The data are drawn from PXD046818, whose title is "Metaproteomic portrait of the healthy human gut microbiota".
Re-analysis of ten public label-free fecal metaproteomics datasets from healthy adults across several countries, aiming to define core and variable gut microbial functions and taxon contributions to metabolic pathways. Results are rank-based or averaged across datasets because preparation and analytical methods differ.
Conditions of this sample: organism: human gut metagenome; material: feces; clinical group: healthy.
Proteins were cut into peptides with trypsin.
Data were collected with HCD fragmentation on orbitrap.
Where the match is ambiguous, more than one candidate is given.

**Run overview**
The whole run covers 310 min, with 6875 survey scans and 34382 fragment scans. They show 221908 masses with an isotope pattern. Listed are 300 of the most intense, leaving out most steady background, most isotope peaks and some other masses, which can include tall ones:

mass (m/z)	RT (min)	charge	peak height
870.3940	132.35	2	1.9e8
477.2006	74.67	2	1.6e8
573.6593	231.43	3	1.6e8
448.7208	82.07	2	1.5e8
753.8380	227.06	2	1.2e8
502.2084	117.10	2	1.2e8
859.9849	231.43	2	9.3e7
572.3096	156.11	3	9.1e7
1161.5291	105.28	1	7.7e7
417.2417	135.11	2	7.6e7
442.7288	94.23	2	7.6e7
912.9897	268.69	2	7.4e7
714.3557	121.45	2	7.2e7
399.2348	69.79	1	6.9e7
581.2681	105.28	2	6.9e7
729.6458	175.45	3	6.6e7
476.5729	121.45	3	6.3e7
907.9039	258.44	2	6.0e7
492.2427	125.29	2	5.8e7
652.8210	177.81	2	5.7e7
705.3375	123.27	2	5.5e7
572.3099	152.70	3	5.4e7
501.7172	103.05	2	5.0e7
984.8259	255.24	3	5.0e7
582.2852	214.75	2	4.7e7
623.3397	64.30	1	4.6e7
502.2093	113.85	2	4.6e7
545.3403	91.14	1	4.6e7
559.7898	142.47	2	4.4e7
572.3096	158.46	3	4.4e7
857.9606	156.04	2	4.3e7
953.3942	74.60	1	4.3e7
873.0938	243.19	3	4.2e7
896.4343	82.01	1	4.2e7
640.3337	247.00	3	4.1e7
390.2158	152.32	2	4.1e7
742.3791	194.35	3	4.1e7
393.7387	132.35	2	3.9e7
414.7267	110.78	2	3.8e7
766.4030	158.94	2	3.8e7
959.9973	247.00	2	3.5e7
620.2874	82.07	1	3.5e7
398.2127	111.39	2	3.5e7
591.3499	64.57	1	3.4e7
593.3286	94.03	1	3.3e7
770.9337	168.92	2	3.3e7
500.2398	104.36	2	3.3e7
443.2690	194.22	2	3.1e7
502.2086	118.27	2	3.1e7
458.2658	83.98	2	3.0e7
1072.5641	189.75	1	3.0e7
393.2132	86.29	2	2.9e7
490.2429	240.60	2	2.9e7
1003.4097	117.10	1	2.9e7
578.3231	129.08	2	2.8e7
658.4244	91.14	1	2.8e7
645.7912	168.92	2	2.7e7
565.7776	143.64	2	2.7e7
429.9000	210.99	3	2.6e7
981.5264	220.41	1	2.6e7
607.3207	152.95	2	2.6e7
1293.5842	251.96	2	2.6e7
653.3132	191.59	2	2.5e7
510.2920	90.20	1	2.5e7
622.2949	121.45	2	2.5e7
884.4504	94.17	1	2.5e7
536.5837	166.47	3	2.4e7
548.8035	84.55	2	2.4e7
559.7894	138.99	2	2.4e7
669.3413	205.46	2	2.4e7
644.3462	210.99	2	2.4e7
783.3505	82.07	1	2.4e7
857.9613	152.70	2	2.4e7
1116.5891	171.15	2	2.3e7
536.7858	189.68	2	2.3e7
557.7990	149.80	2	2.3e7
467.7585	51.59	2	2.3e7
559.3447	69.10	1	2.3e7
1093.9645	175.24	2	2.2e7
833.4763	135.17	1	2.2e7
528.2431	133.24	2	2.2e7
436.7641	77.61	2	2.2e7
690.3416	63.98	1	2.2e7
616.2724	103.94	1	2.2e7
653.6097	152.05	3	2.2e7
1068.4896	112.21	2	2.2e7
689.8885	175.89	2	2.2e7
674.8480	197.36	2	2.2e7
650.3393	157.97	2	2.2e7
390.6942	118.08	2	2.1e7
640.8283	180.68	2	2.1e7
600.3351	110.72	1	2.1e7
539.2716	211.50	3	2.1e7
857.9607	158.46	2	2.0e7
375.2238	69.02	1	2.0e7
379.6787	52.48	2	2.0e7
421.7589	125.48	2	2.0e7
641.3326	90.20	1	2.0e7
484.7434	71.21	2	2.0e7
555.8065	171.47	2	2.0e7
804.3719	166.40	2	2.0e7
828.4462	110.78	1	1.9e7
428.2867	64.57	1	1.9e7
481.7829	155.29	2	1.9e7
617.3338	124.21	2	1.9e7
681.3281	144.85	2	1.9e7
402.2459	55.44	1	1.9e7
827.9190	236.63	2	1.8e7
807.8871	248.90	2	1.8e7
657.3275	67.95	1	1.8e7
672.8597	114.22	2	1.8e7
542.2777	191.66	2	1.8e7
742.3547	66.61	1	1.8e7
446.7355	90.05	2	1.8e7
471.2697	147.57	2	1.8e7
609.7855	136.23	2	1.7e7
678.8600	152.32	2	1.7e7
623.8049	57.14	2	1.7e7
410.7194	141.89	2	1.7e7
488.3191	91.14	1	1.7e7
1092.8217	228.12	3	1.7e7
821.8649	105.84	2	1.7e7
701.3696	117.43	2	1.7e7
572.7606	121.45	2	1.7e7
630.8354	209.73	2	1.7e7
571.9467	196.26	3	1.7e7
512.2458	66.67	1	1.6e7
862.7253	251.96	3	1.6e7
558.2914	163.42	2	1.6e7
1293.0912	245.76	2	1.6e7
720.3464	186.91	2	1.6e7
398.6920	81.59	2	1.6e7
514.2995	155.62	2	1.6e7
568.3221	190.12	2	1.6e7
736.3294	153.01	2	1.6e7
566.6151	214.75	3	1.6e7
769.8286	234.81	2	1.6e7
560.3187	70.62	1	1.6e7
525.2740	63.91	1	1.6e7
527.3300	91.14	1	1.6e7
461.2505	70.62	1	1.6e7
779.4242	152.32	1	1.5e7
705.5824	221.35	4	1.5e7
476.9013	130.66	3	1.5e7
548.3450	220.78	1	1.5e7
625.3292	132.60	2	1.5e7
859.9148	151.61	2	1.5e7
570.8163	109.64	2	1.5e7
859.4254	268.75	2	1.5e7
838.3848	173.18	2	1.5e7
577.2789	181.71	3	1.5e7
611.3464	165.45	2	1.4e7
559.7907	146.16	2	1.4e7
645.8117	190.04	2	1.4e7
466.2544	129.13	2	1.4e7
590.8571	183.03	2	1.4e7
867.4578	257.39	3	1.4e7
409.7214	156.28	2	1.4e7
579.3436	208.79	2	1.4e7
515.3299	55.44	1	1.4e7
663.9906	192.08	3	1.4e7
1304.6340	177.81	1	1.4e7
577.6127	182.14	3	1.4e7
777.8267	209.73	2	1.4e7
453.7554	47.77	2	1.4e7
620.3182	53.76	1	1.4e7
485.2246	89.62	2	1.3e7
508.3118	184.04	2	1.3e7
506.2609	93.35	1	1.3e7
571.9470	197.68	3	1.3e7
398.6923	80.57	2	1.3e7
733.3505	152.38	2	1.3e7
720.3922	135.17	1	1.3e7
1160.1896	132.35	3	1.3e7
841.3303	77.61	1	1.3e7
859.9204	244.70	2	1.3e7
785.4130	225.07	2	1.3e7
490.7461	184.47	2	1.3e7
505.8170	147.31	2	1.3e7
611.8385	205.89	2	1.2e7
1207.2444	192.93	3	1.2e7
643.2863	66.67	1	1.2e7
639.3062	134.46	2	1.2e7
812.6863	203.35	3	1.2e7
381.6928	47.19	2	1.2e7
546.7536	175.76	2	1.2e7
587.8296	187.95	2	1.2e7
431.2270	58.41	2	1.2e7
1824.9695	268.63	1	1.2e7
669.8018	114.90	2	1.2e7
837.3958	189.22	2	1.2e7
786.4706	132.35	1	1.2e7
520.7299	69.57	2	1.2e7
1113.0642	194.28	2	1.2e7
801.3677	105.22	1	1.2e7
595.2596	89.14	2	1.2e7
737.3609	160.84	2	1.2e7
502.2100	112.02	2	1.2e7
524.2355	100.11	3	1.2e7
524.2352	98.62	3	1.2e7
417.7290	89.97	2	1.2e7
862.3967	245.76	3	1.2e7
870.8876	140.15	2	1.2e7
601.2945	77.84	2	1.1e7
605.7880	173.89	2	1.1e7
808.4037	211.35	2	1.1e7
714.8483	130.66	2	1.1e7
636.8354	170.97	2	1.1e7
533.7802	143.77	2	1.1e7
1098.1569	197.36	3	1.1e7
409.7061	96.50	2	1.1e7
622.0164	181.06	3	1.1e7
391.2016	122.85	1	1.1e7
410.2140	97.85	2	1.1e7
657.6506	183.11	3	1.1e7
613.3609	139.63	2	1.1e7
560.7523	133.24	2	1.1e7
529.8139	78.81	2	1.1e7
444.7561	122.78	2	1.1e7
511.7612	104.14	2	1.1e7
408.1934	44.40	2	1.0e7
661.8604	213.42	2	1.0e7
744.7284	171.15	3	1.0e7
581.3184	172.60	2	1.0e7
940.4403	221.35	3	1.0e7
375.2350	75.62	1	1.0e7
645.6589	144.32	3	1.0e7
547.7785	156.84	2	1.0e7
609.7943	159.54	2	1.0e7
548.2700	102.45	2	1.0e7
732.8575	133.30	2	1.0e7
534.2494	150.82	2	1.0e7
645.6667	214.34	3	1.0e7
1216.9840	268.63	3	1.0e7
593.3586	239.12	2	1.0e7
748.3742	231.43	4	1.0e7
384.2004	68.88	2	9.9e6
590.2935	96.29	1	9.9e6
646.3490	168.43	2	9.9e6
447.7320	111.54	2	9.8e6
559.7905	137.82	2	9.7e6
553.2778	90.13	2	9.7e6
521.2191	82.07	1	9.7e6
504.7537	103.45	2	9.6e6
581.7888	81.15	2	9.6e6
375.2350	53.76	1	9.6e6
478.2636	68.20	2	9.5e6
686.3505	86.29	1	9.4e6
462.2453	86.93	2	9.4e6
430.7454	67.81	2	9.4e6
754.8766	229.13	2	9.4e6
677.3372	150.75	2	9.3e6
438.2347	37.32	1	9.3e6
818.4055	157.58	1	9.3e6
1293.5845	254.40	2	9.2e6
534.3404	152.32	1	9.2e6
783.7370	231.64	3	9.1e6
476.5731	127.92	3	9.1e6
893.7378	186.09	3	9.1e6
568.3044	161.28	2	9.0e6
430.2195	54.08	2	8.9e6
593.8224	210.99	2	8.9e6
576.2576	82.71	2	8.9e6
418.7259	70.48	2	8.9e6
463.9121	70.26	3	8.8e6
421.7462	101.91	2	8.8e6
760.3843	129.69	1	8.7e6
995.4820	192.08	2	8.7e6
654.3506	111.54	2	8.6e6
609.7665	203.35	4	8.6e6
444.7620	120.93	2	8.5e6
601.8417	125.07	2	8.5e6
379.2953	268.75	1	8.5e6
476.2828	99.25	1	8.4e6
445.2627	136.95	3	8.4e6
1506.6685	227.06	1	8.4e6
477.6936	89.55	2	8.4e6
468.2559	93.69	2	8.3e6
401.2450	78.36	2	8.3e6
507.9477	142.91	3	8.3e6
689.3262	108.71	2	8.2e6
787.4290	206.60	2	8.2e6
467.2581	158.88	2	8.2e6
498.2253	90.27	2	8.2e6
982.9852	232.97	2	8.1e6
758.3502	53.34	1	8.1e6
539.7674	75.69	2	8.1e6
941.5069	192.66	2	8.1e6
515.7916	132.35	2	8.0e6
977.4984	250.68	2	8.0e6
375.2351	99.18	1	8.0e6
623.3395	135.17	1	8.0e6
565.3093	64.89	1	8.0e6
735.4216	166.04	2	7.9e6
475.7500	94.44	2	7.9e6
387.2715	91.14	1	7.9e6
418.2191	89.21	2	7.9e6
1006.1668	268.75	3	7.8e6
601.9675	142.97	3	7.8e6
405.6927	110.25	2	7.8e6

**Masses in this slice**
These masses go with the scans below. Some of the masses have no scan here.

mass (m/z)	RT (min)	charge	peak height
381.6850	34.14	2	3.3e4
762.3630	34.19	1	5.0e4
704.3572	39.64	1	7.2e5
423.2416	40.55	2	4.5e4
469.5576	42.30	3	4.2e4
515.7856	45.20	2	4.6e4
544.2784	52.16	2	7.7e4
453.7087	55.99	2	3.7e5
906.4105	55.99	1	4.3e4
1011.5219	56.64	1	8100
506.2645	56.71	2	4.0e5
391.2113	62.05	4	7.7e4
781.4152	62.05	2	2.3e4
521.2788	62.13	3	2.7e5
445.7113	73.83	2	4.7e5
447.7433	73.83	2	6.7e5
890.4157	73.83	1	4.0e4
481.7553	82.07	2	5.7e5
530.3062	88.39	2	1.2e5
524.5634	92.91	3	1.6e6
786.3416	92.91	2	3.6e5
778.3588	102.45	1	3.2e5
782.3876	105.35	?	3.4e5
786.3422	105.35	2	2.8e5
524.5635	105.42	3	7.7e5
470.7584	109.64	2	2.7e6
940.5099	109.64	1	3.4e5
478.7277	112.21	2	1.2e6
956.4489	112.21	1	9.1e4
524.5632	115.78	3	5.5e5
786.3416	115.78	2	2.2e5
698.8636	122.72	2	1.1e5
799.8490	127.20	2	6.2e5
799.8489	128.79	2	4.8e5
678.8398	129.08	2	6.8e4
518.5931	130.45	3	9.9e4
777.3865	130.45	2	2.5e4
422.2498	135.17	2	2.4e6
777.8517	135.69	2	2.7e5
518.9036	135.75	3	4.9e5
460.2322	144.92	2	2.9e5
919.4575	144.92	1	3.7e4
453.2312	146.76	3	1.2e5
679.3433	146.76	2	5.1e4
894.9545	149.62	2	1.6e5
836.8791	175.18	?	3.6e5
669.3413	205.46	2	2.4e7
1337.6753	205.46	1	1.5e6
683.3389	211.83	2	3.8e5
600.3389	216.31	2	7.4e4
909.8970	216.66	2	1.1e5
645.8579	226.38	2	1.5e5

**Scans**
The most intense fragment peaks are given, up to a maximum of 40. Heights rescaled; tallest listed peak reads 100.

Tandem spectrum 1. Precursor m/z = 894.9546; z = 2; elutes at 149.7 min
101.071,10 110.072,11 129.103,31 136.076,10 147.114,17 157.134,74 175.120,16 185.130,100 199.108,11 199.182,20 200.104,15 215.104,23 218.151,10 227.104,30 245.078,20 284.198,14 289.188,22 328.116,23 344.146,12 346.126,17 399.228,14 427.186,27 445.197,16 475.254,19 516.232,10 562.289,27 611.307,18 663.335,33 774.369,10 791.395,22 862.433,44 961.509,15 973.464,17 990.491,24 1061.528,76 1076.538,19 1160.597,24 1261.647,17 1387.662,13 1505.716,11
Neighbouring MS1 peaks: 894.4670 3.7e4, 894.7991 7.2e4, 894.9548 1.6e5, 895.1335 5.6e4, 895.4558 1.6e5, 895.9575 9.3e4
What each peak is:
  147.114 y1 +K
  218.151 y2 +A
  289.188 y3 +A
  475.254 y5 +GE
  562.289 y6 +S
  663.335 y7 +T
  791.395 y8 +Q
  862.433 y9 +A
  990.491 y10 +Q
  1061.528 y11 +A
  1160.597 y12 +V
  1261.647 y13 +T
  1505.716 y15 +DE
  185.130 b2 +AL
  284.198 b3 +V
  399.228 b4 +D
  129.103 y1-H2O
  774.369 y8-NH3
  973.464 y10-NH3
  611.307 b6-H2O
  157.134 a2
  200.104 internal-AQ
  215.104 internal-VD
  245.078 internal-DE
  328.116 internal-DET-H2O
  344.146 internal-VDE
  346.126 internal-DET
  445.197 internal-VDET
  101.071 immonium Q
Best match: ALVDETVAQAQTSGEAAK - 99%

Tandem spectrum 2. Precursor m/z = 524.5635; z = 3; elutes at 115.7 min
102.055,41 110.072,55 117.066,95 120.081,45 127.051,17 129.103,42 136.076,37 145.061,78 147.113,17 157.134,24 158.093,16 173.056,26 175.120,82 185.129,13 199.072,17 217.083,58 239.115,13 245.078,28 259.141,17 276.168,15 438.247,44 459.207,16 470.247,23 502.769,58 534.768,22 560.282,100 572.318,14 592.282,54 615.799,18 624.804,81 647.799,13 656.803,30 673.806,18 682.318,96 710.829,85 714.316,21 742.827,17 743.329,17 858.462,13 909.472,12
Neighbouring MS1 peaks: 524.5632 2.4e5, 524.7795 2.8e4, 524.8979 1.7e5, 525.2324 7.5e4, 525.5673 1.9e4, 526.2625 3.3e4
What each peak is:
  175.120 y1 +R
  276.168 y2 +T
  470.247 y7++
  534.768 y8++ +E
  592.282 y9++ +D
  656.803 y10++ +E
  714.316 y11++ +N(+0.98)
  742.827 y12++ +G
  145.061 b2 +SG
  158.093 y1-NH3
  259.141 y2-NH3
  572.318 y5-CH4SO
  438.247 y7-CH4SO++
  502.769 y8-CH4SO++
  560.282 y9-CH4SO++
  624.804 y10-CH4SO++
  647.799 y10-H2O++
  682.318 y11-CH4SO++
  710.829 y12-CH4SO++
  127.051 b2-H2O
  117.066 a2
  102.055 immonium E
  120.081 immonium F
  743.329 y12++ iso1
Best match: SGN(+0.98)EDEFRNM(+15.99)VTR - 99%

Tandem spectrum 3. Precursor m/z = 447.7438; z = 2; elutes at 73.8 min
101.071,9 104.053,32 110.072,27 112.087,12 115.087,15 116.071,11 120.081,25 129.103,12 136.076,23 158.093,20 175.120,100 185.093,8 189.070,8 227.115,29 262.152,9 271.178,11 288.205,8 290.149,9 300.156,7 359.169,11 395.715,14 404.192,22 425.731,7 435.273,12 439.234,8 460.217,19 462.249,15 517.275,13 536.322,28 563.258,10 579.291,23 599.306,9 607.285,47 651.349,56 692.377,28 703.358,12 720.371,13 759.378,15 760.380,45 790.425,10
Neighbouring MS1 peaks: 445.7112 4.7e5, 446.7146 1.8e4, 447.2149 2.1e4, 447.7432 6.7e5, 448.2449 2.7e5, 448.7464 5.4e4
What each peak is:
  175.120 y1 +R
  288.205 y2 +I
  435.273 y3 +F
  536.322 y4 +T
  651.349 y5 +D
  359.169 b3 +SRD
  460.217 b4 +T
  607.285 b5 +F
  720.371 b6 +I
  158.093 y1-NH3
  271.178 y2-NH3
  790.425 y6-NH3
  395.715 y6-NH3++
  227.115 b2-NH3
  579.291 a5
  692.377 a6
  439.234 prec-NH3++
  112.087 immonium R-NH3
  120.081 immonium F
Best match: SRDTFIR - 99%

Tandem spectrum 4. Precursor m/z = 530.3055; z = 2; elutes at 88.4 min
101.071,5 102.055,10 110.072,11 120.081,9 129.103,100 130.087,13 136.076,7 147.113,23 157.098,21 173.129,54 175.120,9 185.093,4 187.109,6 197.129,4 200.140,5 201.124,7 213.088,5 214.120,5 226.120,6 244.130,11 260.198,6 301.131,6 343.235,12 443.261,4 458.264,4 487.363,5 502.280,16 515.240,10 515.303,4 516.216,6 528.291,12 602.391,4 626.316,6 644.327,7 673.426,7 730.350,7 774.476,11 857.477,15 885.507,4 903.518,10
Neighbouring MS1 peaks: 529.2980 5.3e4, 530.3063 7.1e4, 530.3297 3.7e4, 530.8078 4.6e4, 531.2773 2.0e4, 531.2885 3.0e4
What each peak is:
  147.113 y1 +K
  260.198 y2 +L
  487.363 y4 +KV
  602.391 y5 +D
  673.426 y6 +A
  774.476 y7 +T
  903.518 y8 +E
  157.098 b2 +GV
  130.087 y1-NH3
  885.507 y8-H2O
  443.261 y8-H2O++
  129.103 a2
  244.130 internal-DK
  102.055 immonium E
Best match: GVETADKVLK - 99%

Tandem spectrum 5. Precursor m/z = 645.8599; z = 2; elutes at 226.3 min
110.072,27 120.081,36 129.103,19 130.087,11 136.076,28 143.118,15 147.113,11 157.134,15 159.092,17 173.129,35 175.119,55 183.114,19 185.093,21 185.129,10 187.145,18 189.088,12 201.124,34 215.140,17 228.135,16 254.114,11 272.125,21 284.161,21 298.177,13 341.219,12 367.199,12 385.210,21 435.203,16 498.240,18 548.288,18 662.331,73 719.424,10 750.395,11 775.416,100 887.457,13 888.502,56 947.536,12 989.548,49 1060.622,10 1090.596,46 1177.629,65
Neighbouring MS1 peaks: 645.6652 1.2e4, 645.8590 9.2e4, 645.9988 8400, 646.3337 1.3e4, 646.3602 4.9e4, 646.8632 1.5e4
What each peak is:
  175.119 y1 +R
  435.203 y3 +ME
  548.288 y4 +L
  662.331 y5 +N
  775.416 y6 +L
  888.502 y7 +L
  989.548 y8 +T
  1090.596 y9 +T
  1177.629 y10 +S
  201.124 b2 +IS
  183.114 b2-H2O
  284.161 b3-H2O
  385.210 b4-H2O
  173.129 a2
  187.145 internal-TL-CO
  189.088 internal-ST
  215.140 internal-TL
  228.135 internal-LN
  341.219 internal-LLN
Best match: ISTTLLNLMER - 99%

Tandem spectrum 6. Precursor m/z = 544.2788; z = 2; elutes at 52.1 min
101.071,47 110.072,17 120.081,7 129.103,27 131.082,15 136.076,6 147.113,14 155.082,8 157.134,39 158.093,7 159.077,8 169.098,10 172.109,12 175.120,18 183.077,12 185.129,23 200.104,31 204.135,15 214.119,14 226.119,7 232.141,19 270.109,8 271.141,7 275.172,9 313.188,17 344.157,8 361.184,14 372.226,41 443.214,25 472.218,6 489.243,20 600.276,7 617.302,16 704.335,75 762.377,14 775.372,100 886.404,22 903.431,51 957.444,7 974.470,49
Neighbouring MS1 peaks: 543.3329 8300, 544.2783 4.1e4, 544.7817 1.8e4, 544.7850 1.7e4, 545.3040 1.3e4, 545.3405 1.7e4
What each peak is:
  175.120 y1 +R
  232.141 y2 +G
  361.184 y3 +E
  489.243 y4 +Q
  617.302 y5 +Q
  704.335 y6 +S
  775.372 y7 +A
  903.431 y8 +Q
  974.470 y9 +A
  185.129 b2 +IA
  313.188 b3 +Q
  158.093 y1-NH3
  344.157 y3-NH3
  472.218 y4-NH3
  600.276 y5-NH3
  886.404 y8-NH3
  443.214 y8-H2O++
  957.444 y9-NH3
  157.134 a2
  131.082 internal-AS-CO
  159.077 internal-AS
  172.109 internal-AQ-CO
  200.104 internal-AQ
  271.141 internal-AQA
  101.071 immonium Q
Best match: IAQASQQEGR - 99%

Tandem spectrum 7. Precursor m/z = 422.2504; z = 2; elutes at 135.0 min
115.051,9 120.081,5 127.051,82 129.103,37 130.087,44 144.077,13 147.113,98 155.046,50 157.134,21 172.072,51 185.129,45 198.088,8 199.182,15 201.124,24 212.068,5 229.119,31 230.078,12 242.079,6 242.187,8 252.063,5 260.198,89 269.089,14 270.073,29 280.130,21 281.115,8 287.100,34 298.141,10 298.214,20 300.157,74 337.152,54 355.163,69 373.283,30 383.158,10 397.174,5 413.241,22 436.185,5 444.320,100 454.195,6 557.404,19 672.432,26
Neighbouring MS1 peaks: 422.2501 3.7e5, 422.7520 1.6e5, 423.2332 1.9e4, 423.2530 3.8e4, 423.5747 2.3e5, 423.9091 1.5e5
What each peak is:
  147.113 y1 +K
  260.198 y2 +I
  373.283 y3 +L
  444.320 y4 +A
  557.404 y5 +I
  672.432 y6 +D
  172.072 b2 +GN
  287.100 b3 +D
  129.103 y1-H2O
  130.087 y1-NH3
  242.187 y2-H2O
  155.046 b2-NH3
  269.089 b3-H2O
  270.073 b3-NH3
  383.158 b4-NH3
  454.195 b5-NH3
  144.077 a2
  157.134 internal-IA-CO
  185.129 internal-IA
  201.124 internal-DI-CO
  229.119 internal-DI
  230.078 internal-ND
  298.214 internal-IAL
  300.157 internal-DIA
  413.241 internal-DIAL
Best match: GNDIALIK - 60% / GNDIALLK - 40%
Leucine and isoleucine cannot be told apart here.

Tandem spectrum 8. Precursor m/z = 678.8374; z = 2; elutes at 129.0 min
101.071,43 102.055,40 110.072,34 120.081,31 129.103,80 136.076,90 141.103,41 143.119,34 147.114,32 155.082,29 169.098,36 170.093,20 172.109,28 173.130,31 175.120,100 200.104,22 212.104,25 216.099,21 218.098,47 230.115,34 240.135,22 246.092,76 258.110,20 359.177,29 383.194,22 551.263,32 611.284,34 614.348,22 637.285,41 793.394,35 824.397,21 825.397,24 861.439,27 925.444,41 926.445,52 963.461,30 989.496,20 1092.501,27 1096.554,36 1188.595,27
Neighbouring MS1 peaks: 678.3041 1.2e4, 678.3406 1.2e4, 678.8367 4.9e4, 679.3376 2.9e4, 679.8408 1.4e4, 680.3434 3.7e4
What each peak is:
  175.120 y1 +R
  861.439 y7
  989.496 y8 +Q
  1188.595 y10 +AQ
  169.098 b2 +PA
  240.135 b3 +A
  141.103 a2
  101.071 immonium Q
  102.055 immonium E
Best match: PAAQQSEDELLR - 75%

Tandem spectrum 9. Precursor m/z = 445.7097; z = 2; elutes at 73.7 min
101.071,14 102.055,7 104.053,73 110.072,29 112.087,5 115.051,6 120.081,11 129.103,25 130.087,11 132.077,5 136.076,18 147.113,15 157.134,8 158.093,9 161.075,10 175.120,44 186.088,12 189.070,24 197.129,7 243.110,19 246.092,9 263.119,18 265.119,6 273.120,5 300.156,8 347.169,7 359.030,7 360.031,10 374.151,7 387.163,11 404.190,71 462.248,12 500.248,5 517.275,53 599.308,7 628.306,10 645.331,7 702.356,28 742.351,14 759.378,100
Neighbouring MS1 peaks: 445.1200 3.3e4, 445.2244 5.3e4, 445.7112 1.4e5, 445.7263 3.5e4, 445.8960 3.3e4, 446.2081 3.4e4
What each peak is:
  175.120 y1 +R
  347.169 y3 +GD
  404.190 y4 +G
  517.275 y5 +L
  645.331 y6 +Q
  702.356 y7 +G
  759.378 y8 +G
  189.070 b2 +MG
  246.092 b3 +G
  374.151 b4 +Q
  158.093 y1-NH3
  273.120 y2-NH3
  387.163 y4-NH3
  500.248 y5-NH3
  628.306 y6-NH3
  742.351 y8-NH3
  161.075 a2
  115.051 internal-GG
  186.088 internal-GQ
  243.110 internal-GGQ
  101.071 immonium Q
  104.053 immonium M
  112.087 immonium R-NH3
Best match: MGGQLGGDR - 99%

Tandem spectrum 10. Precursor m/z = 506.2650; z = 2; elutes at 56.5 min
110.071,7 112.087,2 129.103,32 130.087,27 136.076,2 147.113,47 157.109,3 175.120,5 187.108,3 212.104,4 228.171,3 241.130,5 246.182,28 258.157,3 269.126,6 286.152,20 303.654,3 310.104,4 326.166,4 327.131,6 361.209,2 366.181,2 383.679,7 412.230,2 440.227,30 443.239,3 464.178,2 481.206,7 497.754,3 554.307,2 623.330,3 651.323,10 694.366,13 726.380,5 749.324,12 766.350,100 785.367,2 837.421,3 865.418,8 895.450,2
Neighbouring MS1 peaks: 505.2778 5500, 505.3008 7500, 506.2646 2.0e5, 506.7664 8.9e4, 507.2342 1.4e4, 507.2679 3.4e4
What each peak is:
  147.113 y1 +K
  246.182 y2 +V
  361.209 y3 +D
  726.380 y7
  286.152 b2 +RE
  440.227 b4 +PG
  651.323 b6 +PN
  326.166 b6++
  766.350 b7 +D
  383.679 b7++
  865.418 b8 +V
  129.103 y1-H2O
  130.087 y1-NH3
  228.171 y2-H2O
  269.126 b2-NH3
  366.181 b3-NH3
  212.104 b4-NH3++
  749.324 b7-NH3
  258.157 a2
  412.230 a4
  623.330 a6
  837.421 a8
  497.754 prec-NH3++
  327.131 internal-PND
  481.206 internal-PGPND
  112.087 immonium R-NH3
Best match: REPGPNDVK - 99%

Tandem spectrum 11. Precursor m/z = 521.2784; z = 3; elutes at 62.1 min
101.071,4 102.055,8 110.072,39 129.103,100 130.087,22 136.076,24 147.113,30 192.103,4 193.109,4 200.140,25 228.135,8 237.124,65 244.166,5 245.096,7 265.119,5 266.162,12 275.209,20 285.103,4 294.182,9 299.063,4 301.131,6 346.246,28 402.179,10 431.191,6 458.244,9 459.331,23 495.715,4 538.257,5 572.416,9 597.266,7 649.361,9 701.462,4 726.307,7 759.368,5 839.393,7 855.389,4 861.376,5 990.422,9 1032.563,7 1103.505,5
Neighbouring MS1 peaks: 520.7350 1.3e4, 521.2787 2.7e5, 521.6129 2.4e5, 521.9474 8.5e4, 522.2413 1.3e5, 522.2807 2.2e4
What each peak is:
  147.113 y1 +K
  275.209 y2 +K
  346.246 y3 +A
  459.331 y4 +I
  572.416 y5 +L
  701.462 y6 +E
  1032.563 y9 +ESD
  649.361 y11++ +HK
  265.119 b2 +TY
  402.179 b3 +H
  861.376 b7
  431.191 b7++
  990.422 b8 +E
  495.715 b8++
  1103.505 b9 +L
  129.103 y1-H2O
  130.087 y1-NH3
  237.124 a2
  200.140 internal-AK
  266.162 internal-HK
  301.131 internal-YH
  102.055 immonium E
  110.072 immonium H
  136.076 immonium Y
Best match: TYHKESDELIAKK - 99%

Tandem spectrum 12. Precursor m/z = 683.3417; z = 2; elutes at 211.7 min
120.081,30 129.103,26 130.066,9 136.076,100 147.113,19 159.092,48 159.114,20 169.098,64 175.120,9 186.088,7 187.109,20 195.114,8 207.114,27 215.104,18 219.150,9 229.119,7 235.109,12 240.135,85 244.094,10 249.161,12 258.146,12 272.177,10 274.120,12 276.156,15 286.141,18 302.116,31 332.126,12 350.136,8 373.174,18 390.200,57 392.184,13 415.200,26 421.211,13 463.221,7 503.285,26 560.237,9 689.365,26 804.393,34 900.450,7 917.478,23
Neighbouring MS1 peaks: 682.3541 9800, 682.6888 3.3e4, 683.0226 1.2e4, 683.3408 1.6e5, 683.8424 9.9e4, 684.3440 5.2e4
What each peak is:
  147.113 y1 +K
  276.156 y2 +E
  390.200 y3 +N
  503.285 y4 +I
  689.365 y5 +W
  804.393 y6 +D
  917.478 y7 +I
  215.104 b2 +(+27.99)-VS
  286.141 b3 +A
  129.103 y1-H2O
  373.174 y3-NH3
  900.450 y7-NH3
  187.109 a2
  258.146 a3
  207.114 internal-AY-CO
  229.119 internal-ID
  235.109 internal-AY
  244.094 internal-NE
  274.120 internal-DW-CO
  302.116 internal-DW
  392.184 internal-YID
  415.200 internal-IDW
  463.221 internal-AYID
  136.076 immonium Y
  159.092 immonium W
Best match: (+27.99)-VSAYIDWINEK - 65% / VS(+27.99)AYIDWINEK - 15%
Positional isomers that this scan does not fully resolve.

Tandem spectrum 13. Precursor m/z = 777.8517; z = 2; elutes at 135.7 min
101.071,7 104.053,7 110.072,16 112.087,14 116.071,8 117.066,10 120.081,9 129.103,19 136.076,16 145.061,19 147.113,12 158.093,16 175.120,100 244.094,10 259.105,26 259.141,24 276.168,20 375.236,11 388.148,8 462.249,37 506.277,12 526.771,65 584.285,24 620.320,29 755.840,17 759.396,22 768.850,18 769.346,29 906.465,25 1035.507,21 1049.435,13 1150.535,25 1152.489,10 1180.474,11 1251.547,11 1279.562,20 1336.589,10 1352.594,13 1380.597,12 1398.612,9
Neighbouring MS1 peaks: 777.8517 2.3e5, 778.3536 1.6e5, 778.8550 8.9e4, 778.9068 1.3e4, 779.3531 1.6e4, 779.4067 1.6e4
Against scan 2, the neutral mass is about 16.98 Da lighter. Shared peaks include scan 2's b2, y1 and y2.
What each peak is:
  175.120 y1 +R
  276.168 y2 +T
  375.236 y3 +V
  506.277 y4 +M
  620.320 y5 +N
  462.249 y7++ +FR
  526.771 y8++ +E
  584.285 y9++ +D
  145.061 b2 +SG
  259.105 b3 +N
  388.148 b4 +E
  1049.435 b9
  1180.474 b10 +M
  1380.597 b12 +VT
  158.093 y1-NH3
  259.141 y2-NH3
  759.396 y6-NH3
  906.465 y7-NH3
  1035.507 y8-NH3
  1150.535 y9-NH3
  117.066 a2
  1352.594 a12
  768.850 prec-H2O++
  769.346 prec-NH3++
  244.094 internal-NE
  104.053 immonium M
  112.087 immonium R-NH3
  120.081 immonium F
Best match: SGNEDEFRNMVTR - 99%

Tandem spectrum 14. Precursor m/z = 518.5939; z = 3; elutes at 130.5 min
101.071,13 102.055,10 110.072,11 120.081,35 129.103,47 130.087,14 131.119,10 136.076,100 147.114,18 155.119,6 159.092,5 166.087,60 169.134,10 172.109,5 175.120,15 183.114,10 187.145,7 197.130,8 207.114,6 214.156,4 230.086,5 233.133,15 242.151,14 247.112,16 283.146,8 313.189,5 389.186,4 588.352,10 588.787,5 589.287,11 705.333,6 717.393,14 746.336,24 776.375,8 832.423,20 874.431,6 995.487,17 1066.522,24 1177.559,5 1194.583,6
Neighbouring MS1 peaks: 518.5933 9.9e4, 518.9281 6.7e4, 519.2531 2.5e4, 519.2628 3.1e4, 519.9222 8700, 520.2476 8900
What each peak is:
  147.114 y1 +K
  588.352 y5
  717.393 y6 +E
  832.423 y7 +D
  995.487 y8 +Y
  1066.522 y9 +A
  1194.583 y10 +Q
  247.112 b2 +VM(+15.99)
  129.103 y1-H2O
  130.087 y1-NH3
  1177.559 y10-NH3
  588.787 y10-H2O++
  589.287 y10-NH3++
  183.114 b2-CH4SO
  705.333 b6-NH3
  214.156 internal-LQ-CO
  242.151 internal-LQ
  313.189 internal-LQA
  389.186 internal-M(+15.99)LQ
  101.071 immonium Q
  102.055 immonium E
  136.076 immonium Y
Best match: VM(+15.99)LQAYDEGRLDK - 99%

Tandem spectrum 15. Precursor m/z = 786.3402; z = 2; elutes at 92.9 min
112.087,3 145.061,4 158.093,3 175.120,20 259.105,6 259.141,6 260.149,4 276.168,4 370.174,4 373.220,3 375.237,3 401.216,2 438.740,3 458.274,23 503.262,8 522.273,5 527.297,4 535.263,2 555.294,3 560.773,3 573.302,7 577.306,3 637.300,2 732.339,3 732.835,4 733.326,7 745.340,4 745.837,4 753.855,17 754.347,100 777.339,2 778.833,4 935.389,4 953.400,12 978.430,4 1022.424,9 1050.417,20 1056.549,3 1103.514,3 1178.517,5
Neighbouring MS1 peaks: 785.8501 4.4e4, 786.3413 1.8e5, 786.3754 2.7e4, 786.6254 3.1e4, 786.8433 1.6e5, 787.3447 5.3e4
The same neutral mass as scan 2, in a different charge state, but 23 min earlier. A modification may sit on another residue here, which would move the fragments between the two sites. Shared peaks include scan 2's b2, y1 and y2.
What each peak is:
  175.120 y1 +R
  276.168 y2 +T
  375.237 y3 +V
  522.273 y4 +M(+15.99)
  637.300 y5 +N(+0.98)
  535.263 y8++ +EFR
  145.061 b2 +SG
  259.105 b3 +N
  935.389 b8
  1050.417 b9 +N(+0.98)
  158.093 y1-NH3
  259.141 y2-NH3
  458.274 y4-CH4SO
  573.302 y5-CH4SO
  503.262 y8-CH4SO++
  1022.424 a9
  754.347 prec-CH4SO++
  777.339 prec-H2O++
  112.087 immonium R-NH3
Best match: SGNEDEFRN(+0.98)M(+15.99)VTR - 99%

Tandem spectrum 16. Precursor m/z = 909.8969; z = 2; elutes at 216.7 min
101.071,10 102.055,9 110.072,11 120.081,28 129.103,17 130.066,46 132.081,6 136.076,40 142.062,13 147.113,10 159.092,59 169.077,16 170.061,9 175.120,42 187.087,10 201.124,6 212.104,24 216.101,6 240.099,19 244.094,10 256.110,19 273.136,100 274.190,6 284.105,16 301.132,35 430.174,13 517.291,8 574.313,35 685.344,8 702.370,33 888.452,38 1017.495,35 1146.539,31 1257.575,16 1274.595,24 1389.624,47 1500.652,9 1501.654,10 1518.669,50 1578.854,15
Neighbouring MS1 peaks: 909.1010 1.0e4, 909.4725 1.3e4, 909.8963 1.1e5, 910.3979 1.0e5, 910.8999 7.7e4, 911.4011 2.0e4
What each peak is:
  175.120 y1 +R
  274.190 y2 +V
  517.291 y4 +GW
  574.313 y5 +G
  702.370 y6 +Q
  888.452 y7 +W
  1017.495 y8 +E
  1146.539 y9 +E
  1274.595 y10 +Q
  1389.624 y11 +D
  1518.669 y12 +E
  301.132 b2 +NW
  430.174 b3 +E
  685.344 y6-NH3
  1257.575 y10-NH3
  1500.652 y12-H2O
  1501.654 y12-NH3
  284.105 b2-NH3
  273.136 a2
  216.101 internal-DQ-CO
  244.094 internal-DQ
  101.071 immonium Q
  102.055 immonium E
  159.092 immonium W
Best match: NWEDQEEWQGGWVR - 99%

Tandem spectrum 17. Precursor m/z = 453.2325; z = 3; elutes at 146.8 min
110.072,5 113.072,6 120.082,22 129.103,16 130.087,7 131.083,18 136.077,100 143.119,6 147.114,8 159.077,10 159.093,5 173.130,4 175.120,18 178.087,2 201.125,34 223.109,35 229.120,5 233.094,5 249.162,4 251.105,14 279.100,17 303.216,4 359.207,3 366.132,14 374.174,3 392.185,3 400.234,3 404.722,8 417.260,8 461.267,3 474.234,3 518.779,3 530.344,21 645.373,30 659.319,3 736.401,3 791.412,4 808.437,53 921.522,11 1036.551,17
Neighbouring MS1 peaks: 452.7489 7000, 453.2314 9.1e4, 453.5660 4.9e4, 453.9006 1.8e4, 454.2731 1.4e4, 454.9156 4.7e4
What each peak is:
  175.120 y1 +R
  303.216 y2 +K
  417.260 y3 +N
  530.344 y4 +L
  645.373 y5 +D
  808.437 y6 +Y
  404.722 y6++
  921.522 y7 +I
  461.267 y7++
  1036.551 y8 +D
  518.779 y8++
  159.077 b2 +AS
  400.234 y3-NH3
  791.412 y6-NH3
  131.083 a2
  201.125 internal-DI-CO
  223.109 internal-SY-CO
  229.120 internal-DI
  233.094 internal-SY-H2O
  251.105 internal-SY
  279.100 internal-YD
  366.132 internal-SYD
  392.185 internal-YDI
  136.077 immonium Y
Best match: ASYDIYDLNKR - 99%

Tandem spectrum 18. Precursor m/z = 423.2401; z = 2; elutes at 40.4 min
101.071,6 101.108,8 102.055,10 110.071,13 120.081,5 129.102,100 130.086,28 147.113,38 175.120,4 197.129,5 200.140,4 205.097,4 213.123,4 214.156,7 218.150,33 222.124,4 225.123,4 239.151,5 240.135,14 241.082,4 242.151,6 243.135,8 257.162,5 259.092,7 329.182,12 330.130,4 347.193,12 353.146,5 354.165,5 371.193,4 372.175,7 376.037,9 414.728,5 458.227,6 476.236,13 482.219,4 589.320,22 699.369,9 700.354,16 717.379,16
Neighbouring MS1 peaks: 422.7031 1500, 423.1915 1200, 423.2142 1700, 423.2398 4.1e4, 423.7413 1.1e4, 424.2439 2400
What each peak is:
  147.113 y1 +K
  218.150 y2 +A
  347.193 y3 +E
  476.236 y4 +E
  589.320 y5 +L
  717.379 y6 +Q
  257.162 b2 +KQ
  699.369 b6
  129.102 y1-H2O
  130.086 y1-NH3
  200.140 y2-H2O
  329.182 y3-H2O
  458.227 y4-H2O
  700.354 y6-NH3
  239.151 b2-H2O
  240.135 b2-NH3
  101.108 a1
  414.728 prec-NH3++
  214.156 internal-QL-CO
  225.123 internal-LE-H2O
  241.082 internal-EE-H2O
  242.151 internal-QL
  243.135 internal-LE
  259.092 internal-EE
  330.130 internal-EEA
  354.165 internal-LEE-H2O
  371.193 internal-QLE
  372.175 internal-LEE
  101.071 immonium Q
  102.055 immonium E
Best match: KQLEEAK - 98%

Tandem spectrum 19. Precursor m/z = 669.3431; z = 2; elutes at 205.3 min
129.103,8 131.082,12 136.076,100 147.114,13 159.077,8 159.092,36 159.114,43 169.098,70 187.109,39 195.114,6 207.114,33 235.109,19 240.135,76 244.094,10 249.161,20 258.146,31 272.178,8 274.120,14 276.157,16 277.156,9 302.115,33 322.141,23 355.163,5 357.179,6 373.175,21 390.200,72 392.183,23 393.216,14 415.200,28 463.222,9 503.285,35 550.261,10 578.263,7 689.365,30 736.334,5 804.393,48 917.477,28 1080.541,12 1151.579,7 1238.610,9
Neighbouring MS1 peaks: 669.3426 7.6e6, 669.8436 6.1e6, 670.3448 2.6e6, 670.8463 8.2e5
What each peak is:
  147.114 y1 +K
  276.157 y2 +E
  390.200 y3 +N
  503.285 y4 +I
  689.365 y5 +W
  804.393 y6 +D
  917.477 y7 +I
  1080.541 y8 +Y
  1151.579 y9 +A
  1238.610 y10 +S
  187.109 b2 +VS
  258.146 b3 +A
  129.103 y1-H2O
  373.175 y3-NH3
  169.098 b2-H2O
  240.135 b3-H2O
  159.114 a2
  131.082 internal-SA-CO
  159.077 internal-SA
  207.114 internal-AY-CO
  235.109 internal-AY
  244.094 internal-NE
  249.161 internal-YI-CO
  274.120 internal-DW-CO
  277.156 internal-YI
  302.115 internal-DW
  322.141 internal-SAY
  357.179 internal-INE
  392.183 internal-YID
  415.200 internal-IDW
  463.222 internal-AYID
  578.263 internal-YIDW
  136.076 immonium Y
  159.092 immonium W
Best match: VSAYIDWINEK - 99%

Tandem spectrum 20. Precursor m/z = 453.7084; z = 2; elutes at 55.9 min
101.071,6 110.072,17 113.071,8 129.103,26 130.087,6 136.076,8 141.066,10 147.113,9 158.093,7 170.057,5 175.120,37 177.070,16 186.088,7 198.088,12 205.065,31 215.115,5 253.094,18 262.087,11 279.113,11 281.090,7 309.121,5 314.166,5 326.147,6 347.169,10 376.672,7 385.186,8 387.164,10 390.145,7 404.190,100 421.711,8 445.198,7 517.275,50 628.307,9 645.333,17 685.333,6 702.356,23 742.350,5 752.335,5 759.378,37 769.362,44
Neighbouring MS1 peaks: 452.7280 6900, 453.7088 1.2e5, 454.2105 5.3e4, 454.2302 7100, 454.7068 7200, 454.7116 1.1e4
Relative to scan 9, this peptide measures about 16.00 Da heavier. Recurring here: that scan's y1, y3, y4, y5, y6, y7 and y8. Shifted by that mass: that scan's b2 to 205.065, b3 to 262.087, b4 to 390.145.
What each peak is:
  175.120 y1 +R
  347.169 y3 +GD
  404.190 y4 +G
  517.275 y5 +L
  645.333 y6 +Q
  702.356 y7 +G
  759.378 y8 +G
  205.065 b2 +M(+15.99)G
  262.087 b3 +G
  390.145 b4 +Q
  158.093 y1-NH3
  387.164 y4-NH3
  628.307 y6-NH3
  314.166 y6-H2O++
  685.333 y7-NH3
  742.350 y8-NH3
  141.066 b2-CH4SO
  198.088 b3-CH4SO
  326.147 b4-CH4SO
  177.070 a2
  421.711 prec-CH4SO++
  445.198 prec-NH3++
  186.088 internal-GQ
  101.071 immonium Q
Best match: M(+15.99)GGQLGGDR - 99%

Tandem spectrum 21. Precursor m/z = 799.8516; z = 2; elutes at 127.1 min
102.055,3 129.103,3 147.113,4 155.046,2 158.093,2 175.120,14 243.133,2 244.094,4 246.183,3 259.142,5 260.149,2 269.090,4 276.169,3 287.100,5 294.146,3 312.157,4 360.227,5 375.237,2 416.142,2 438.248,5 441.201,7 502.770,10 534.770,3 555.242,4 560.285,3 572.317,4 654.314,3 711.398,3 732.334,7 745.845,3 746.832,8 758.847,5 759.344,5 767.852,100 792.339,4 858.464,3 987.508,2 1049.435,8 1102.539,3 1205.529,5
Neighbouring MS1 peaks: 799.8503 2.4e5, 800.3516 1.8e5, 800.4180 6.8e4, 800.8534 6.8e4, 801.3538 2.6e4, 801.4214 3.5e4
Relative to scan 2, this peptide measures about 27.02 Da heavier. The peaks in common include that scan's y1, y2 and y8++.
What each peak is:
  175.120 y1 +R
  276.169 y2 +T
  375.237 y3 +V
  534.770 y8++
  287.100 b3 +(+27.99)-SGN
  416.142 b4 +E
  158.093 y1-NH3
  259.142 y2-NH3
  572.317 y5-CH4SO
  502.770 y8-CH4SO++
  155.046 b2-H2O
  269.090 b3-H2O
  767.852 prec-CH4SO++
  102.055 immonium E
Best match: (+27.99)-SGNEDEFRNM(+15.99)VTR - 85% / S(+27.99)GNEDEFRNM(+15.99)VTR - 5%
Positional isomers that this scan does not fully resolve.

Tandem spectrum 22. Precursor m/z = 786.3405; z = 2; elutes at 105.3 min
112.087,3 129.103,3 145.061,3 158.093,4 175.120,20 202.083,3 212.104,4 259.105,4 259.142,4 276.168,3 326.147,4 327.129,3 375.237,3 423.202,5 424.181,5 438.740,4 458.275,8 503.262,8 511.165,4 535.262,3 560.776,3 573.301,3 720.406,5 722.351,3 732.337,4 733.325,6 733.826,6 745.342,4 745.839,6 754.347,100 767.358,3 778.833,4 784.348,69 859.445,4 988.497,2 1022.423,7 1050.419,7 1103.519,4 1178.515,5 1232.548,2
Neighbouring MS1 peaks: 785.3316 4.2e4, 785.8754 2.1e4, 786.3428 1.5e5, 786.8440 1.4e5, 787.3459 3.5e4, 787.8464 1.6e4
Same precursor as scan 15, but 12 min later. The peaks in common include that scan's b2, b3, b9, y1, y2, y3 and y8++.
What each peak is:
  175.120 y1 +R
  276.168 y2 +T
  375.237 y3 +V
  535.262 y8++
  145.061 b2 +SG
  259.105 b3 +N
  1050.419 b9
  158.093 y1-NH3
  259.142 y2-NH3
  458.275 y4-CH4SO
  573.301 y5-CH4SO
  503.262 y8-CH4SO++
  733.826 y12-H2O++
  1022.423 a9
  754.347 prec-CH4SO++
  112.087 immonium R-NH3
Best match: SGNEDEFRN(+0.98)M(+15.99)VTR - 95%

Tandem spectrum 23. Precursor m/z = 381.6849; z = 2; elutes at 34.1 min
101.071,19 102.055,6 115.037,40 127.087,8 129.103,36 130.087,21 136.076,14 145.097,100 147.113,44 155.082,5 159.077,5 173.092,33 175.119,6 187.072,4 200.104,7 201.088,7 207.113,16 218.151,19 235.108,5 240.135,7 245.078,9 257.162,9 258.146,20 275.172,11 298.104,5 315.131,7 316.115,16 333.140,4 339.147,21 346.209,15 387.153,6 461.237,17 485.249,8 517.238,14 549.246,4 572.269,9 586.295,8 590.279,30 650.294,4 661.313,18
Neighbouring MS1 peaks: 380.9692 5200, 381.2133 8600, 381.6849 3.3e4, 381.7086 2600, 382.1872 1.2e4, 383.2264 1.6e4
What each peak is:
  147.113 y1 +K
  275.172 y2 +Q
  346.209 y3 +A
  461.237 y4 +D
  590.279 y5 +E
  661.313 y6 +A
  173.092 b2 +TA
  129.103 y1-H2O
  130.087 y1-NH3
  257.162 y2-H2O
  258.146 y2-NH3
  572.269 y5-H2O
  155.082 b2-H2O
  145.097 a2
  159.077 internal-DA-CO
  187.072 internal-DA
  200.104 internal-AQ
  201.088 internal-AE
  245.078 internal-ED
  298.104 internal-AED-H2O
  315.131 internal-DAQ
  316.115 internal-AED
  387.153 internal-AEDA
  101.071 immonium Q
  102.055 immonium E
Best match: TAEDAQK - 99%

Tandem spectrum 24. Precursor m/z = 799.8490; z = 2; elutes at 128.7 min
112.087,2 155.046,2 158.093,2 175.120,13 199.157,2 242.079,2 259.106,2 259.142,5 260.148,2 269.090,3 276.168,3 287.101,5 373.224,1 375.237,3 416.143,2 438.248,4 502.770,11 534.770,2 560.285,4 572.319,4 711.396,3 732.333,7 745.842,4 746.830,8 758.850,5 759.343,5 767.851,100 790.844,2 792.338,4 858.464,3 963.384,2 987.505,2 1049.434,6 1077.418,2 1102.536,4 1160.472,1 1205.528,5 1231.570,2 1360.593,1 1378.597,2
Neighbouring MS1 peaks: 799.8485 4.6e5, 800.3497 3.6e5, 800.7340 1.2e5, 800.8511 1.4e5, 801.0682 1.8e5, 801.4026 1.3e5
The same precursor as scan 21, but 2 min later. Recurring here: scan 21's b3, b4, y1, y2, y3 and y8++.
What each peak is:
  175.120 y1 +R
  276.168 y2 +T
  375.237 y3 +V
  534.770 y8++
  287.101 b3 +(+27.99)-SGN
  416.143 b4 +E
  963.384 b8
  158.093 y1-NH3
  259.142 y2-NH3
  572.319 y5-CH4SO
  502.770 y8-CH4SO++
  155.046 b2-H2O
  269.090 b3-H2O
  1160.472 b10-CH4SO
  259.106 a3
  767.851 prec-CH4SO++
  790.844 prec-H2O++
  112.087 immonium R-NH3
Best match: (+27.99)-SGNEDEFRNM(+15.99)VTR - 85% / S(+27.99)GNEDEFRNM(+15.99)VTR - 5%
Positional isomers that this scan does not fully resolve.

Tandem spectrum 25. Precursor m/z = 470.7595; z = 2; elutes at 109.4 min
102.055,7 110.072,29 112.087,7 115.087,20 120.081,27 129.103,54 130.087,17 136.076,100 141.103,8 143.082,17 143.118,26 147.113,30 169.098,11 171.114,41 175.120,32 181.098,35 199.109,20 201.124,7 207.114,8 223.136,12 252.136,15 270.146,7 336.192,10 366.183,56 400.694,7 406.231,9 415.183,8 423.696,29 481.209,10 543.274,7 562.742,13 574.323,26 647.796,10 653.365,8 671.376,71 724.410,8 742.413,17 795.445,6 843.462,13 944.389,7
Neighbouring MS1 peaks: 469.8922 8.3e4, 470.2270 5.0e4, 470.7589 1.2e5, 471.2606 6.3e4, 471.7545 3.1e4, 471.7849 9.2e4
What each peak is:
  147.113 y1 +K
  406.231 y4 +TGT
  574.323 y6 +PA
  671.376 y7 +P
  336.192 y7++
  742.413 y8 +A
  843.462 y9 +T
  199.109 b2 +PT
  270.146 b3 +A
  129.103 y1-H2O
  130.087 y1-NH3
  653.365 y7-H2O
  724.410 y8-H2O
  181.098 b2-H2O
  252.136 b3-H2O
  171.114 a2
Best match: PTAPPATGTK - 99%

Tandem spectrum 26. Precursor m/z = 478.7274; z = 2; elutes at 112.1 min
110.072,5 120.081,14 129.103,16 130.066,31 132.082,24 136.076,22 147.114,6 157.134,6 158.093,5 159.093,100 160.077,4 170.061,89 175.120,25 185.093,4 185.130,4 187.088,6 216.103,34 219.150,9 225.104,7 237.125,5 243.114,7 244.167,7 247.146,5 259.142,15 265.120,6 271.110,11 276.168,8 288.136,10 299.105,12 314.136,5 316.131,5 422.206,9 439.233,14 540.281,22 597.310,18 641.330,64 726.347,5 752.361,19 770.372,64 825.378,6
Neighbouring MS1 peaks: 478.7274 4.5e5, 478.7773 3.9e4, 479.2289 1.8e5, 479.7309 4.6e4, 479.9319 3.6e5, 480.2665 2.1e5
What each peak is:
  175.120 y1 +R
  276.168 y2 +T
  439.233 y3 +Y
  540.281 y4 +T
  641.330 y5 +T
  770.372 y6 +E
  316.131 b2 +WE
  158.093 y1-NH3
  259.142 y2-NH3
  422.206 y3-NH3
  752.361 y6-H2O
  288.136 a2
  237.125 internal-TY-CO
  265.120 internal-TY
  136.076 immonium Y
  159.093 immonium W
Best match: WETTYTR - 99%

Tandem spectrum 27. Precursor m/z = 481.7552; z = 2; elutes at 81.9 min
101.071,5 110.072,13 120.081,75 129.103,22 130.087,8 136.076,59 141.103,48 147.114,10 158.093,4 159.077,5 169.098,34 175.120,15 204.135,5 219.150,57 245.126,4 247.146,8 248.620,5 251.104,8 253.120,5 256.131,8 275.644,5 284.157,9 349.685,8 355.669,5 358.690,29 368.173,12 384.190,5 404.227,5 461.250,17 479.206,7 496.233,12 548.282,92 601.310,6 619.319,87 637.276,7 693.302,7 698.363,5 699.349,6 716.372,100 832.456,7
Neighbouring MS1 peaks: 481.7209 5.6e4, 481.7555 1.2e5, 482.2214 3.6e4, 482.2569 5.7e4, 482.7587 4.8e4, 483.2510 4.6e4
What each peak is:
  175.120 y1 +R
  404.227 y4 +AAS
  461.250 y5 +G
  548.282 y6 +S
  619.319 y7 +A
  716.372 y8 +P
  358.690 y8++
  247.146 b2 +FV
  158.093 y1-NH3
  245.126 y2-NH3
  601.310 y7-H2O
  698.363 y8-H2O
  699.349 y8-NH3
  349.685 y8-H2O++
  219.150 a2
  141.103 internal-PA-CO
  159.077 internal-AS
  169.098 internal-PA
  256.131 internal-PAS
  384.190 internal-PASGA
  120.081 immonium F
Best match: FVPASGAASR - 99%

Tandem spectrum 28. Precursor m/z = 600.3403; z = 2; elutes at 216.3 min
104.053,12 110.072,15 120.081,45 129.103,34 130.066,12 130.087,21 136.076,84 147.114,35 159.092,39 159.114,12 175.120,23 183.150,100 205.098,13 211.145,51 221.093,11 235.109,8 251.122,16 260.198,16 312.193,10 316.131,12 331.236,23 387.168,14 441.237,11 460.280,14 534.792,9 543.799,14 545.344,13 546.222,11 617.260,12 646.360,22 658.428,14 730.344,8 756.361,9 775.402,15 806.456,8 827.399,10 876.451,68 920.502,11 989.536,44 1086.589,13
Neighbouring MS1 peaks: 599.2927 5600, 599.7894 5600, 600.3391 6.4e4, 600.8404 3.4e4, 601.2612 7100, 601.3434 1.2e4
What each peak is:
  147.114 y1 +K
  260.198 y2 +L
  331.236 y3 +A
  460.280 y4 +E
  646.360 y5 +W
  775.402 y6 +E
  876.451 y7 +T
  989.536 y8 +L
  1086.589 y9 +P
  543.799 y9++
  211.145 b2 +LP
  129.103 y1-H2O
  130.087 y1-NH3
  534.792 y9-H2O++
  183.150 a2
  312.193 internal-PLT
  316.131 internal-EW
  387.168 internal-WEA
  441.237 internal-PLTE
  546.222 internal-TEWE
  756.361 internal-PLTEWE
  159.092 immonium W
Best match: LPLTEWEALK - 99%

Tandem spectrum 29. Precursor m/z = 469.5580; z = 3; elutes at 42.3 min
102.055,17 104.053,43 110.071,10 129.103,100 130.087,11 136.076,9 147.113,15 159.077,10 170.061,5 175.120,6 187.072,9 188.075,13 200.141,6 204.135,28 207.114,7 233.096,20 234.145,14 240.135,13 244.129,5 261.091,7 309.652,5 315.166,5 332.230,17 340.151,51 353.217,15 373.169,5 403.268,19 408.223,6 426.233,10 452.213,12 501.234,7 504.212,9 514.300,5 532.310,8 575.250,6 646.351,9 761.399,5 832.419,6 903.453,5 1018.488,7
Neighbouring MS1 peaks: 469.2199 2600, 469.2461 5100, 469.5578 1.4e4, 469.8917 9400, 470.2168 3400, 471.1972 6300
What each peak is:
  147.113 y1 +K
  204.135 y2 +G
  332.230 y3 +K
  403.268 y4 +A
  532.310 y5 +E
  646.351 y6 +N
  832.419 y8 +AD
  903.453 y9 +A
  1018.488 y10 +D
  261.091 b2 +ME
  504.212 b4 +KD
  575.250 b5 +A
  129.103 y1-H2O
  130.087 y1-NH3
  514.300 y5-H2O
  315.166 y6-NH3++
  501.234 y10-NH3++
  233.096 a2
  159.077 internal-DA-CO
  187.072 internal-DA
  200.141 internal-AK
  244.129 internal-KD
  102.055 immonium E
  104.053 immonium M
Best match: MEKDAADNEAKGK - 99%

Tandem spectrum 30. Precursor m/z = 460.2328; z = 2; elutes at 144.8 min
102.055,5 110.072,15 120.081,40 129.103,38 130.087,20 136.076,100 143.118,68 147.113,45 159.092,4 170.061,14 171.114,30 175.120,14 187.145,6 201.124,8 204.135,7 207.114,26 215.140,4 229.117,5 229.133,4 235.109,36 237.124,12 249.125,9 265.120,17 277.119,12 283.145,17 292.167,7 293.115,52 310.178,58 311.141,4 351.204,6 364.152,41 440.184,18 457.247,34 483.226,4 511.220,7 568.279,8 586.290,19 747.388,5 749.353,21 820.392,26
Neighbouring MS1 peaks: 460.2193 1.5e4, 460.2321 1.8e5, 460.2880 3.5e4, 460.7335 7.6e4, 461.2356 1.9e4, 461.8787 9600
What each peak is:
  147.113 y1 +K
  310.178 y2 +Y
  457.247 y3 +F
  586.290 y4 +E
  749.353 y5 +Y
  820.392 y6 +A
  171.114 b2 +VA
  129.103 y1-H2O
  130.087 y1-NH3
  292.167 y2-H2O
  568.279 y4-H2O
  143.118 a2
  207.114 internal-AY-CO
  235.109 internal-AY
  249.125 internal-EF-CO
  265.120 internal-YE-CO
  277.119 internal-EF
  283.145 internal-FY-CO
  293.115 internal-YE
  311.141 internal-FY
  364.152 internal-AYE
  440.184 internal-YEF
  511.220 internal-AYEF
  102.055 immonium E
  120.081 immonium F
  136.076 immonium Y
Best match: VAYEFYK - 99%

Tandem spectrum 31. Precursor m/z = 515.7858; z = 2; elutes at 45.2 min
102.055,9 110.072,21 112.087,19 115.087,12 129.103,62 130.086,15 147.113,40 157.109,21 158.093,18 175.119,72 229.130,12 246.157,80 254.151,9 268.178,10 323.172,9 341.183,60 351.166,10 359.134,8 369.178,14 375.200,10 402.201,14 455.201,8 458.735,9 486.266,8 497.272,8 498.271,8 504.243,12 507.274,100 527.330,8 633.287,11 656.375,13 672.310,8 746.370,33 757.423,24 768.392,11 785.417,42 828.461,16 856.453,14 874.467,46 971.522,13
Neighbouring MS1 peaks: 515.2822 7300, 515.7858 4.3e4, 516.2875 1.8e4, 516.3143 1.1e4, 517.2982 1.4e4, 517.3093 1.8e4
What each peak is:
  175.119 y1 +R
  246.157 y2 +A
  375.200 y3 +E
  504.243 y4 +E
  633.287 y5 +E
  746.370 y6 +L
  874.467 y7 +K
  527.330 b4
  656.375 b5 +E
  785.417 b6 +E
  856.453 b7 +A
  157.109 y1-H2O
  158.093 y1-NH3
  229.130 y2-NH3
  268.178 b2-NH3
  768.392 b6-NH3
  757.423 a6
  828.461 a7
  507.274 prec-NH3++
  102.055 immonium E
  112.087 immonium R-NH3
Best match: RKLEEEAR - 99%

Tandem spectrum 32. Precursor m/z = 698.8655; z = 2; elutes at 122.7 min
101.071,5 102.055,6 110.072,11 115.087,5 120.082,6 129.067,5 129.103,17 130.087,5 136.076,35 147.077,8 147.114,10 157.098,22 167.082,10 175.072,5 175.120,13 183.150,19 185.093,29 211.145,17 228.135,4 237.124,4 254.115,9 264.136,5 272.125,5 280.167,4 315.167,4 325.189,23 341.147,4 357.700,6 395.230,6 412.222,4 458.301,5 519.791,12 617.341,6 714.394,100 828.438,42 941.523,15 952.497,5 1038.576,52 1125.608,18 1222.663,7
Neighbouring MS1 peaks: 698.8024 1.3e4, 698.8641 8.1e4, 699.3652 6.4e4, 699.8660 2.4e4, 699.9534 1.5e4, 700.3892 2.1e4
What each peak is:
  175.120 y1 +R
  617.341 y6
  714.394 y7 +P
  357.700 y7++
  828.438 y8 +N
  941.523 y9 +L
  1038.576 y10 +P
  519.791 y10++
  1125.608 y11 +S
  1222.663 y12 +P
  175.072 b2 +SS
  272.125 b3 +P
  254.115 b3-H2O
  341.147 b4-H2O
  147.077 a2
  157.098 internal-SP-CO
  167.082 internal-SP-H2O
  183.150 internal-PL-CO
  185.093 internal-SP
  211.145 internal-PL
  228.135 internal-LN
  315.167 internal-TNV
  325.189 internal-PLN
  395.230 internal-PSPL
  412.222 internal-SPLN
Best match: SSPSPLNPGTNVAR - 99%

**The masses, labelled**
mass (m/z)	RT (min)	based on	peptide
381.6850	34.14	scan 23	TAEDAQK
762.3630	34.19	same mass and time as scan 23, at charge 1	TAEDAQK
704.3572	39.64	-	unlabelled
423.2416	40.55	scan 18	KQLEEAK
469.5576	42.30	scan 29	MEKDAADNEAKGK
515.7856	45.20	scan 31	RKLEEEAR
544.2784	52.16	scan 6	IAQASQQEGR
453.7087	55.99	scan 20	M(+15.99)GGQLGGDR
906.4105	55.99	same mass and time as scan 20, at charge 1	M(+15.99)GGQLGGDR
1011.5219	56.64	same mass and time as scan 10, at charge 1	REPGPNDVK
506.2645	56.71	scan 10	REPGPNDVK
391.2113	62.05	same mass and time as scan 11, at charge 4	TYHKESDELIAKK
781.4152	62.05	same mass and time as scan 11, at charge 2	TYHKESDELIAKK
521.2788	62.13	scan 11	TYHKESDELIAKK
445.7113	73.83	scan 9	MGGQLGGDR
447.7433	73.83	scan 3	SRDTFIR
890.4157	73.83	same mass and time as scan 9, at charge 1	MGGQLGGDR
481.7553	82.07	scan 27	FVPASGAASR
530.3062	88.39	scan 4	GVETADKVLK
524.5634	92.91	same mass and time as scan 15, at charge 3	SGNEDEFRN(+0.98)M(+15.99)VTR
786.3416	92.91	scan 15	SGNEDEFRN(+0.98)M(+15.99)VTR
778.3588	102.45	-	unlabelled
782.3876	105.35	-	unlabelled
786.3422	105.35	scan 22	SGNEDEFRN(+0.98)M(+15.99)VTR
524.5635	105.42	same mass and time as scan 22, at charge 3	SGNEDEFRN(+0.98)M(+15.99)VTR
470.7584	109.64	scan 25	PTAPPATGTK
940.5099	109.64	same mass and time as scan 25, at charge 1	PTAPPATGTK
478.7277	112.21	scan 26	WETTYTR
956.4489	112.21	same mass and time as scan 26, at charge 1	WETTYTR
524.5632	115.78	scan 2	SGN(+0.98)EDEFRNM(+15.99)VTR
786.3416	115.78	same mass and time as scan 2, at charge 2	SGN(+0.98)EDEFRNM(+15.99)VTR
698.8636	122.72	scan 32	SSPSPLNPGTNVAR
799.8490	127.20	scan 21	(+27.99)-SGNEDEFRNM(+15.99)VTR (site uncertain)
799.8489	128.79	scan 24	(+27.99)-SGNEDEFRNM(+15.99)VTR (site uncertain)
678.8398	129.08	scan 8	PAAQQSEDELLR (uncertain)
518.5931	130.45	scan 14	VM(+15.99)LQAYDEGRLDK
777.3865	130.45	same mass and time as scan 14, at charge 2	VM(+15.99)LQAYDEGRLDK
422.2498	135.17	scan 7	GNDIALIK (I or L uncertain)
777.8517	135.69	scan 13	SGNEDEFRNMVTR
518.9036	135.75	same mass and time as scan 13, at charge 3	SGNEDEFRNMVTR
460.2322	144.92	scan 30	VAYEFYK
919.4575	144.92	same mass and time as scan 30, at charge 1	VAYEFYK
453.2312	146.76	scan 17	ASYDIYDLNKR
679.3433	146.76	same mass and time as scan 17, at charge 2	ASYDIYDLNKR
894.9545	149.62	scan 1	ALVDETVAQAQTSGEAAK
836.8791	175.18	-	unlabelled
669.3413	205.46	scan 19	VSAYIDWINEK
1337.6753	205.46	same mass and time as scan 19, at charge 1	VSAYIDWINEK
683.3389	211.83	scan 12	(+27.99)-VSAYIDWINEK (uncertain)
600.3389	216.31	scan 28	LPLTEWEALK
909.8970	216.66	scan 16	NWEDQEEWQGGWVR
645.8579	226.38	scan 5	ISTTLLNLMER